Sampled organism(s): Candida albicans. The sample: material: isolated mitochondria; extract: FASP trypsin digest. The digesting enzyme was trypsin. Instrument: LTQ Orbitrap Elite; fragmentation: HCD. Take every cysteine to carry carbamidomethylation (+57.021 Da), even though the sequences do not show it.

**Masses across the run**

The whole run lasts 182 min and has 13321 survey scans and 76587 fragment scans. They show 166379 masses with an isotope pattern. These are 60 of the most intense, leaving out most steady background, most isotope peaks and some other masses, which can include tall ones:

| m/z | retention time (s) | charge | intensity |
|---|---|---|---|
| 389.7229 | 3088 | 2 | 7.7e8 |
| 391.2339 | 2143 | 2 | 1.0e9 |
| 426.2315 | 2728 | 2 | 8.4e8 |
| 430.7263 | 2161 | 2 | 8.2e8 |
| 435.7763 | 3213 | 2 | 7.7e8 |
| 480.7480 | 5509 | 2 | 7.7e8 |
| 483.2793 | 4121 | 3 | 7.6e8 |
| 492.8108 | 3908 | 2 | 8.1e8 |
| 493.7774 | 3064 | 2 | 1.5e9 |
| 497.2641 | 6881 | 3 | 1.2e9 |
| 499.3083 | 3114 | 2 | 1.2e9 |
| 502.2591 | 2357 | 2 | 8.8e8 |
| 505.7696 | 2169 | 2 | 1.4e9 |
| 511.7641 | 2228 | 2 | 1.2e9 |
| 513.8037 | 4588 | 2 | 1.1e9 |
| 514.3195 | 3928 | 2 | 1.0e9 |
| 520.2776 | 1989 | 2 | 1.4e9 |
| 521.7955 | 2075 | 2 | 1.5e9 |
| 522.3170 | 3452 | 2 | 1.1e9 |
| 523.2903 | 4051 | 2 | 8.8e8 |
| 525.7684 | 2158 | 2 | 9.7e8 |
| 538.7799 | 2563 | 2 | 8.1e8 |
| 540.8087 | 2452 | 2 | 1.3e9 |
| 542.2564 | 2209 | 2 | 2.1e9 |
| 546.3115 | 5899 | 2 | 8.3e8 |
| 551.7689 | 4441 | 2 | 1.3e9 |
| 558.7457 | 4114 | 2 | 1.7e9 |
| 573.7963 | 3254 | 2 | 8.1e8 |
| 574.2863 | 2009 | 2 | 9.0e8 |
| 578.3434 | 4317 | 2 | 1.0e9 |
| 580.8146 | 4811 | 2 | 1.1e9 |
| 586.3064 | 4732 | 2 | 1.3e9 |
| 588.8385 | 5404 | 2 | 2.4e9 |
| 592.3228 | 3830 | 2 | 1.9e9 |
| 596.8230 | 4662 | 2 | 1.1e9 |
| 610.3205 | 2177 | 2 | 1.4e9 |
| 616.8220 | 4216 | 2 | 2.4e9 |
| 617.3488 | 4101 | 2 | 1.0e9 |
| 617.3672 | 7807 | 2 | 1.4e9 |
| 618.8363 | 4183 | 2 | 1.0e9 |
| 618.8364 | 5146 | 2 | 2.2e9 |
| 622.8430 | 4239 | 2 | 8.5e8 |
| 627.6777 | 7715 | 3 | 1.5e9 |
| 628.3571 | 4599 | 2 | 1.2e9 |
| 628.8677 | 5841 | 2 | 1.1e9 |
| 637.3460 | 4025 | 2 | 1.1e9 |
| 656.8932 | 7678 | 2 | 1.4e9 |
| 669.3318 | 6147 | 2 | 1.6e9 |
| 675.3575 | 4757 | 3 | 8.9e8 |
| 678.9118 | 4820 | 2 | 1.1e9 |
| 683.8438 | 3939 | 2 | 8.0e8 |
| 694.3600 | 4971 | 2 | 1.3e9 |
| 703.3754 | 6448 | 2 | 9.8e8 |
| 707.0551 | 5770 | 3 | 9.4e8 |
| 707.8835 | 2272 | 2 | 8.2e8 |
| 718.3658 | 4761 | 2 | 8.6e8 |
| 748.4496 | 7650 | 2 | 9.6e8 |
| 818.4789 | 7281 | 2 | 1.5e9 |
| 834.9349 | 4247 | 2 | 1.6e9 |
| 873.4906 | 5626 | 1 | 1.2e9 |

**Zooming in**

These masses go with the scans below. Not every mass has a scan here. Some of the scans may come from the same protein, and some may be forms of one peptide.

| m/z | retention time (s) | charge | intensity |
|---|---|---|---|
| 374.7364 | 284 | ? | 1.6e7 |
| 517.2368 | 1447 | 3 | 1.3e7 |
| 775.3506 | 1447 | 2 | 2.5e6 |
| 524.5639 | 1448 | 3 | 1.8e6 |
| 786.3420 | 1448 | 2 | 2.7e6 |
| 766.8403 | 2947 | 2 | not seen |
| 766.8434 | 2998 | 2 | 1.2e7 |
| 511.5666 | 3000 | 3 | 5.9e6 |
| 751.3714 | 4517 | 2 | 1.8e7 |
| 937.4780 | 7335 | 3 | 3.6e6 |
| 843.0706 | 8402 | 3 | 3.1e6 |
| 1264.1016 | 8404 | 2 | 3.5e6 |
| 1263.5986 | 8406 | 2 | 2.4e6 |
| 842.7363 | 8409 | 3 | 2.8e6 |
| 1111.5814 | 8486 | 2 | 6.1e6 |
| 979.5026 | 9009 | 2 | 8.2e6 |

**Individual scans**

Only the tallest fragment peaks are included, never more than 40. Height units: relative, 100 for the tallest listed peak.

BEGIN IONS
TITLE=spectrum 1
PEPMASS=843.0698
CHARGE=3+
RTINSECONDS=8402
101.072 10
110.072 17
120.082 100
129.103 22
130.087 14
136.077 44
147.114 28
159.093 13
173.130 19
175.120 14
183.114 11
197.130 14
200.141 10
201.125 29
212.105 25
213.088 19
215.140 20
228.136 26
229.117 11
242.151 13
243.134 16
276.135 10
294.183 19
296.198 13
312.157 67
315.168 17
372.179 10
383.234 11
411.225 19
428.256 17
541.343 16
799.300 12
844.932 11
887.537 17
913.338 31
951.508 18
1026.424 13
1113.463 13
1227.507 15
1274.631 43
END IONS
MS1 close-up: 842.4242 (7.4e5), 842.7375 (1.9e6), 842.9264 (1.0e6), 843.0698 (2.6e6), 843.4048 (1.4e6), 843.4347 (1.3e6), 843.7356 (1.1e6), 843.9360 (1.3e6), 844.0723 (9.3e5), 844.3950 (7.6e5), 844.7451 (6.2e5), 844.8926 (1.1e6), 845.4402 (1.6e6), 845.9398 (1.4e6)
Matched peaks:
y1 +K	147.114
y2 +F	294.183
y6	799.300
y7 +N	913.338
y8 +I	1026.424
y9 +S	1113.463
y10 +N	1227.507
b2 +IS	201.125
b4 +LN	428.256
b5 +I	541.343
y1-H2O	129.103
y1-NH3	130.087
b2-H2O	183.114
b3-H2O	296.198
b4-NH3	411.225
a2	173.130
int. LN-CO	200.141
int. PN	212.105
int. LN	228.136
int. SLN	315.168
immonium F	120.082
Possible peptides:
- ISLNIIDTPNFANSINCDDDFK as its M+1 isotope (prob. 85%)
Protein: Septin CDC11 (CDC11, G1UB61)

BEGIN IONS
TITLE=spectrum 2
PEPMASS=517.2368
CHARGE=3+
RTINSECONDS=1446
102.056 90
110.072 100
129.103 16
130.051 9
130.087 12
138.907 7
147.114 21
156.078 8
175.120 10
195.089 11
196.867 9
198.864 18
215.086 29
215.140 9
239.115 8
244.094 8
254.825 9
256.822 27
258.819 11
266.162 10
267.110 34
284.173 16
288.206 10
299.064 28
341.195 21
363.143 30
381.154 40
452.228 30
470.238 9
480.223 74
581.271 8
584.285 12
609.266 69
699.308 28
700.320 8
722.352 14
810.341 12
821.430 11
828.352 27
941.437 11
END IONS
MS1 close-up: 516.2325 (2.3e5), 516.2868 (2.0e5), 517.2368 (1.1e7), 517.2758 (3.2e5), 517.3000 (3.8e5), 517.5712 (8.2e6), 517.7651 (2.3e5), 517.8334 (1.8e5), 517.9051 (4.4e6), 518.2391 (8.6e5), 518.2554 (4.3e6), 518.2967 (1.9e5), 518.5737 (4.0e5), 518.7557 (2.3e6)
Matched peaks:
y1 +K	147.114
y2 +H	284.173
y3 +G	341.195
y4 +E	470.238
y5 +N	584.285
y6 +D	699.308
y7 +E	828.352
y8 +L	941.437
b2 +HE	267.110
b3 +N	381.154
b4 +V	480.223
b5 +E	609.266
b6 +L	722.352
y1-H2O	129.103
y1-NH3	130.087
y2-H2O	266.162
y4-H2O	452.228
y7-H2O	810.341
b3-H2O	363.143
a2	239.115
a5	581.271
int. GH	195.089
int. EN	244.094
immonium E	102.056
immonium H	110.072
Possible peptides:
- HENVELEDNEGHK (prob. 99%)
Protein: Septin CDC11 (CDC11, G1UB61)

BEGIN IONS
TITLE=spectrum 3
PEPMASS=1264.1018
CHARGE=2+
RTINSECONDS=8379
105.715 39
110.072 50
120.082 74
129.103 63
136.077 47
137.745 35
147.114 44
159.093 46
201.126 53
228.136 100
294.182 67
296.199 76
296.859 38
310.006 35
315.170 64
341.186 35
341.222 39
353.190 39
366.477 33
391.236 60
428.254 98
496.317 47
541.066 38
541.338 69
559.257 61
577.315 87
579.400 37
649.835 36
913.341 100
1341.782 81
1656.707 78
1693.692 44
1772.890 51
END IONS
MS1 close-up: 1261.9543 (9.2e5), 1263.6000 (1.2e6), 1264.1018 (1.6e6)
Matched peaks:
y1 +K	147.114
y2 +F	294.182
y7	913.341
y14	1656.707
b2 +IS	201.126
b4 +LN	428.254
b5 +I	541.338
y1-H2O	129.103
b3-H2O	296.199
int. SLN	315.170
int. LNI	341.222
immonium F	120.082
Possible peptides:
- ISLNIIDTPNFANSINCDDDFK as its M+1 isotope (prob. 90%)
Protein: Septin CDC11 (CDC11, G1UB61)

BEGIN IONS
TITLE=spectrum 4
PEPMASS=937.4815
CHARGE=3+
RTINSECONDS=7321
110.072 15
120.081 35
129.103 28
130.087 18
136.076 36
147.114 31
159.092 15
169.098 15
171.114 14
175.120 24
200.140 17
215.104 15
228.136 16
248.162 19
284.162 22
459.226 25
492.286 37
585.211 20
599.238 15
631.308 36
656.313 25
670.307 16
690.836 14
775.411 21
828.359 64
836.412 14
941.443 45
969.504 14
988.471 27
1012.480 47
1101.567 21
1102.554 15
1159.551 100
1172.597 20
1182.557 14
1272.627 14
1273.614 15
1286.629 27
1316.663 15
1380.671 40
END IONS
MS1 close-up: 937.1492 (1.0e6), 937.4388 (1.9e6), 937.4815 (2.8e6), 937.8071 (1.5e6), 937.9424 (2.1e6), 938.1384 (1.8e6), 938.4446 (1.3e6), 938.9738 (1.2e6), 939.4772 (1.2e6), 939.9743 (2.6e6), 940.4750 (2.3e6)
Matched peaks:
y1 +K	147.114
y2 +T	248.162
y4 +PF	492.286
y7 +TQD	836.412
y11	1182.557
y13 +PT	1380.671
y13++	690.836
y1-H2O	129.103
y1-NH3	130.087
b3-H2O	284.162
immonium F	120.081
Possible peptides:
- STLINTLCGGNSIVPTSSTATQDPFTK (prob. 60%)
Protein: Septin CDC11 (CDC11, G1UB61), if the peptide is right

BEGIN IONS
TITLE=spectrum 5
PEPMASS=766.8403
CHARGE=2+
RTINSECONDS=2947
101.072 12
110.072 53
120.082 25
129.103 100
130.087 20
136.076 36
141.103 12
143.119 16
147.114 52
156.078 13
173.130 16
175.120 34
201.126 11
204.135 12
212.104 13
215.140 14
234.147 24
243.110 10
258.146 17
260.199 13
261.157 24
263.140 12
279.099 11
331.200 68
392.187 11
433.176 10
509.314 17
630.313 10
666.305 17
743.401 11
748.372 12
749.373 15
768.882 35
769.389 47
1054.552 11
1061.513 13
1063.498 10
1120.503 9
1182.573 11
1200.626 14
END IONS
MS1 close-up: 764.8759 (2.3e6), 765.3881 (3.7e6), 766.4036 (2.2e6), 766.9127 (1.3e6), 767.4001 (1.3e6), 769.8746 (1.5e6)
Matched peaks:
y1 +K	147.114
y2 +L	260.199
y10	1120.503
y12++ +PN	666.305
y1-H2O	129.103
y1-NH3	130.087
Possible peptides:
- SNPNGSEDEDDILK (prob. 90%)
Protein: Septin CDC11 (CDC11, G1UB61)

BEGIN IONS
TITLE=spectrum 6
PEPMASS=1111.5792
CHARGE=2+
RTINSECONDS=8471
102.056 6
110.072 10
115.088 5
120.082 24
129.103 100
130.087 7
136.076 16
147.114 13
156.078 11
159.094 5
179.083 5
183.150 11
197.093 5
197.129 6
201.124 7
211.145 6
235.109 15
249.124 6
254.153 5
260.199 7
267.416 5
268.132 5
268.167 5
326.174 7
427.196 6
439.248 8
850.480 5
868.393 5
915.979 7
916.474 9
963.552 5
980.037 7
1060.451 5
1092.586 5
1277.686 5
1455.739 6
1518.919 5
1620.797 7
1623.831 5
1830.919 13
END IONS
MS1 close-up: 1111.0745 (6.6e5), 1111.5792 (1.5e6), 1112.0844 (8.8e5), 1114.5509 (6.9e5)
Matched peaks:
y1 +K	147.114
y2 +L	260.199
y7	850.480
y8 +I	963.552
y9 +E	1092.586
y11 +NA	1277.686
y14 +DID	1620.797
y16 +PI	1830.919
y16++	915.979
y17++ +K	980.037
y1-H2O	129.103
y1-NH3	130.087
a2	235.109
int. PID	326.174
immonium E	102.056
immonium F	120.082
y16++ 13C	916.474
Possible peptides:
- DFKPIDIDNAEINDFTILK as its M+1 isotope (prob. 99%)
Protein: Septin CDC11 (CDC11, G1UB61)

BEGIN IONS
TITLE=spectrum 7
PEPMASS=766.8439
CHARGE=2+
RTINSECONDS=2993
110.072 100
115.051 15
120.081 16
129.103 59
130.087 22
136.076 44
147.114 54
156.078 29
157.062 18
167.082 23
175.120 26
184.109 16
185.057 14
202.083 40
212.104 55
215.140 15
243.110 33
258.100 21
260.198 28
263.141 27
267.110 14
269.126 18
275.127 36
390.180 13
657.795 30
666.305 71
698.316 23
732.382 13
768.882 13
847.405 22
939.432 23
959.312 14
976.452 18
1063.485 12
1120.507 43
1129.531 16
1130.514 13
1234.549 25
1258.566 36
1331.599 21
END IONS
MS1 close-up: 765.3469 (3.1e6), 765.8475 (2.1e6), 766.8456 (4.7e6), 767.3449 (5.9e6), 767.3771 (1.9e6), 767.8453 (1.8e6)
The same precursor as scan 5. The peaks in common include scan 5's y1, y2, y10 and y12++.
Matched peaks:
y1 +K	147.114
y2 +L	260.198
y6	732.382
y7 +D	847.405
y8 +E	976.452
y9 +S	1063.485
y10 +G	1120.507
y11 +N	1234.549
y12 +P	1331.599
y12++	666.305
b2 +SN	202.083
y1-H2O	129.103
y1-NH3	130.087
y12-NH3++	657.795
b2-NH3	185.057
int. PNG	269.126
Possible peptides:
- SNPNGSEDEDDILK (prob. 99%)
Protein: Septin CDC11 (CDC11, G1UB61)

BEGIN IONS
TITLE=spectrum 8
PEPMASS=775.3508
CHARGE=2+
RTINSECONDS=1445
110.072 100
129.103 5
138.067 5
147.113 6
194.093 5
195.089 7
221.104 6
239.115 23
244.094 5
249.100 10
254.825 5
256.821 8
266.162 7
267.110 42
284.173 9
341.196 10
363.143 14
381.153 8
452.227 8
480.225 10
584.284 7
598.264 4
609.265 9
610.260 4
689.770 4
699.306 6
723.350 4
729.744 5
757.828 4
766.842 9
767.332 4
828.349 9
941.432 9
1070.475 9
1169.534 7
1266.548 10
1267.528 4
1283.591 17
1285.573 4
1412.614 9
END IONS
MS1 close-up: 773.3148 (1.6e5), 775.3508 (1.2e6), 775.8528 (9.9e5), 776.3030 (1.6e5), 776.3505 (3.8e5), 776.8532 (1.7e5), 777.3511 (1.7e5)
Same neutral mass as scan 2, at another charge and at about the same time. The peaks in common include scan 2's b5, y1, y2, y3, y5, y6, y7 and y8.
Matched peaks:
y1 +K	147.113
y2 +H	284.173
y3 +G	341.196
y5 +NE	584.284
y6 +D	699.306
y7 +E	828.349
y8 +L	941.432
y9 +E	1070.475
y10 +V	1169.534
y11 +N	1283.591
y12 +E	1412.614
b2 +HE	267.110
b3 +N	381.153
b4 +V	480.225
b5 +E	609.265
b11	1266.548
y1-H2O	129.103
y2-H2O	266.162
y4-H2O	452.227
b2-H2O	249.100
b3-H2O	363.143
a2	239.115
precursor-NH3++	766.842
int. GH	195.089
int. EN	244.094
immonium H	110.072
Possible peptides:
- HENVELEDNEGHK (prob. 99%)
Protein: Septin CDC11 (CDC11, G1UB61)

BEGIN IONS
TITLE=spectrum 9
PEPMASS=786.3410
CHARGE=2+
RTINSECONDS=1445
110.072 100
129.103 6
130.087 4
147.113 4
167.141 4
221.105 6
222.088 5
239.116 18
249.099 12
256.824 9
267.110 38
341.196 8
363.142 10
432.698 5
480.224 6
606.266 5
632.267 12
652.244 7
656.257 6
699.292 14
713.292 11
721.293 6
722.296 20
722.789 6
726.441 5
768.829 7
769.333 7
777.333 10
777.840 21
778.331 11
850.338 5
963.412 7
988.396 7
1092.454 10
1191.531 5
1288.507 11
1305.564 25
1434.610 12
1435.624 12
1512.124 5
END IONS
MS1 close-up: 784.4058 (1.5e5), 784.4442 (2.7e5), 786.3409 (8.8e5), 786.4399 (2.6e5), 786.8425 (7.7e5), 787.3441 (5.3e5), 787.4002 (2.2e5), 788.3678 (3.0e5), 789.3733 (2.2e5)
Against scan 2, the neutral mass is about 21.98 Da heavier. The peaks in common include that scan's b2, b4, y1 and y3. Moved by the same mass: scan 2's y5 to 606.266, y6 to 721.293, y7 to 850.338, y8 to 963.412.
Matched peaks:
y1 +K	147.113
y3 +GH	341.196
y5 +NE[Cation:Na]	606.266
y6 +D	721.293
y7 +E	850.338
y8 +L	963.412
y9 +E	1092.454
y10 +V	1191.531
y11 +N	1305.564
y12 +E	1434.610
b2 +HE	267.110
b4 +NV	480.224
b11	1288.507
b12++ +H	713.292
y1-H2O	129.103
y1-NH3	130.087
b2-H2O	249.099
b3-H2O	363.142
a2	239.116
precursor-H2O++	777.333
precursor-NH3++	777.840
immonium H	110.072
y12 13C	1435.624
Possible peptides:
- HENVELEDNEGHK plus a sodium ion in place of a proton (+21.982 Da), site not determined (prob. 90%)
Protein: Septin CDC11 (CDC11, G1UB61)

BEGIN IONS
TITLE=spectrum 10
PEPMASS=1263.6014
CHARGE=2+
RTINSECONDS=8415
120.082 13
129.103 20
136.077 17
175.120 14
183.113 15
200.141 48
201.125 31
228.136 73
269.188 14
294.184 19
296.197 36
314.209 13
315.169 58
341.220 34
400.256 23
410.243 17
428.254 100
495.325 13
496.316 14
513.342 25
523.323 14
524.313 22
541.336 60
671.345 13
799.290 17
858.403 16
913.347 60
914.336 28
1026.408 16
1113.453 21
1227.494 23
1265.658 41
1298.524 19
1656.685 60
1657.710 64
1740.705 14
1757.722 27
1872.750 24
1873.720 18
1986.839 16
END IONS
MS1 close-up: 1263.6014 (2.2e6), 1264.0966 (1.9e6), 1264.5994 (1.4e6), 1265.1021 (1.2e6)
Matched peaks:
y2 +FK	294.184
y6	799.290
y7 +N	913.347
y8 +I	1026.408
y9 +S	1113.453
y10 +N	1227.494
y11 +A	1298.524
y14 +PNF	1656.685
y15 +T	1757.722
y16 +D	1872.750
b2 +IS	201.125
b3 +L	314.209
b4 +N	428.254
b5 +I	541.336
y1-H2O	129.103
y15-NH3	1740.705
b2-H2O	183.113
b3-H2O	296.197
b4-H2O	410.243
b5-H2O	523.323
b5-NH3	524.313
a4	400.256
a5	513.342
int. LN-CO	200.141
int. LN	228.136
int. SLN	315.169
int. LNI	341.220
immonium F	120.082
Possible peptides:
- ISLNIIDTPNFANSINCDDDFK (prob. 99%)
Protein: Septin CDC11 (CDC11, G1UB61)

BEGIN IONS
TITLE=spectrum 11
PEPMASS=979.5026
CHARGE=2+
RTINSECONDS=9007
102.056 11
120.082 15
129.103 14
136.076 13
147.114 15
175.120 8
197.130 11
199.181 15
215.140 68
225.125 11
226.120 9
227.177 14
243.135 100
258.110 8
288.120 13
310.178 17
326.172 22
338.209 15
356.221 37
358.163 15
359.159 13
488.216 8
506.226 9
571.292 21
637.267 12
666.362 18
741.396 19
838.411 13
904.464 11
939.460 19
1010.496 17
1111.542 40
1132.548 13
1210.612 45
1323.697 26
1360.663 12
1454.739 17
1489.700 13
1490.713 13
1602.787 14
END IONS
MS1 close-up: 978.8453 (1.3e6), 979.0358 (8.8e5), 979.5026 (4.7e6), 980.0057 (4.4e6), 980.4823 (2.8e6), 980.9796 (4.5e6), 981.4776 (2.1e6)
Matched peaks:
y1 +K	147.114
y2 +Y	310.178
y4 +NF	571.292
y6 +GI	741.396
y7 +Y	904.464
y9 +NN	1132.548
y11 +DL	1360.663
y12 +E	1489.700
y13 +L	1602.787
b2 +EL	243.135
b3 +I	356.221
y1-H2O	129.103
b2-H2O	225.125
b3-H2O	338.209
a1	102.056
a2	215.140
int. LI-CO	199.181
int. LI	227.177
int. LED	358.163
immonium F	120.082
immonium Y	136.076
y12 13C	1490.713
Possible peptides:
- ELILEDLNNYGINFYK (prob. 99%)
Protein: Septin CDC11 (CDC11, G1UB61)
Likely also present: TGEAFMIVTATGDSTFVGR [z=2] - y1 175.120, b3 288.120, b4 359.159, b5 506.226, b6 637.267, y6 666.362, y8 838.411, y9 939.460, y10 1010.496, y11 1111.542, y12 1210.612, y13 1323.697, y14 1454.739

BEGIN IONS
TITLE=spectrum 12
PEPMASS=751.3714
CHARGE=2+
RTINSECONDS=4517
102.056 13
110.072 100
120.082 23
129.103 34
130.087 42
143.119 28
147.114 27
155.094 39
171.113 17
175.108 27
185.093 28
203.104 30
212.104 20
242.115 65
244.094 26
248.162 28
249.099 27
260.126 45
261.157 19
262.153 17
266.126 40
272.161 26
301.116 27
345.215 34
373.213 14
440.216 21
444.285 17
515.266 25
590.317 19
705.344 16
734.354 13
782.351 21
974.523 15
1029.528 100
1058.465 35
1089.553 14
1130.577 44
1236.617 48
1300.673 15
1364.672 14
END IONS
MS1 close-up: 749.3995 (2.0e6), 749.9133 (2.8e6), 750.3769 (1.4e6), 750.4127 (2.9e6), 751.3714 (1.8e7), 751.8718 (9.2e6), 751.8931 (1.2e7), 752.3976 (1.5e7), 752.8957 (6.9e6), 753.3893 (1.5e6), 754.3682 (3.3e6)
Matched peaks:
y2 +SR	262.153
y8	974.523
y9 +D	1089.553
y10 +F	1236.617
y11 +Q	1364.672
b2 +HQ	266.126
b2-NH3	249.099
immonium E	102.056
immonium H	110.072
immonium F	120.082
Possible peptides:
- HQFDEVLLEESR (prob. 90%)
Protein: Septin CDC11 (CDC11, G1UB61)
Likely also present: TTGITPNLDSIENK [z=2] - y1 147.114, b2 203.104, b3 260.126, y2 261.157, b4 373.213, y5 590.317, y6 705.344, y9 1029.528, y10 1130.577, y12 1300.673

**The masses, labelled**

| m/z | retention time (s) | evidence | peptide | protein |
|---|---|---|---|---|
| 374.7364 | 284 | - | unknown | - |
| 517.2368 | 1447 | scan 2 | HENVELEDNEGHK | CDC11 |
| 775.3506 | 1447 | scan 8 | HENVELEDNEGHK | CDC11 |
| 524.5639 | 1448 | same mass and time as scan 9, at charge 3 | HENVELEDNEGHK with a sodium ion in place of a proton (+21.982 Da) (unlocalised) | CDC11 |
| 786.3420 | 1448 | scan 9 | HENVELEDNEGHK + a sodium ion in place of a proton (+21.982 Da) (site open) | CDC11 |
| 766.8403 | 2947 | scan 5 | SNPNGSEDEDDILK | CDC11 |
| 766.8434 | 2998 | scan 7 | SNPNGSEDEDDILK | CDC11 |
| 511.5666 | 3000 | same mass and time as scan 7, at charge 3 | SNPNGSEDEDDILK | CDC11 |
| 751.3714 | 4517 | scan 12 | HQFDEVLLEESR | CDC11 |
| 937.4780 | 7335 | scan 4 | STLINTLCGGNSIVPTSSTATQDPFTK (uncertain) | CDC11, if the peptide is right |
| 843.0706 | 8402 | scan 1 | ISLNIIDTPNFANSINCDDDFK as its M+1 isotope | CDC11 |
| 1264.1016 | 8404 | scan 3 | ISLNIIDTPNFANSINCDDDFK as its M+1 isotope | CDC11 |
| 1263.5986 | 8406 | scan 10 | ISLNIIDTPNFANSINCDDDFK | CDC11 |
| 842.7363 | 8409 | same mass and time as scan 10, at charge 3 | ISLNIIDTPNFANSINCDDDFK | CDC11 |
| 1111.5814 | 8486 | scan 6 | DFKPIDIDNAEINDFTILK as its M+1 isotope | CDC11 |
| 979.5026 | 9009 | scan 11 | ELILEDLNNYGINFYK | CDC11 |

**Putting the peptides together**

- Scans 1, 2, 3, 5, 6, 7, 8, 9, 10, 11 and 12: 6 peptides of Septin CDC11 (CDC11, G1UB61). These scans cover residues 70-104, 112-123, 186-201, 239-252 and 259-277 of its 402 residues. Scan 4 may belong here too.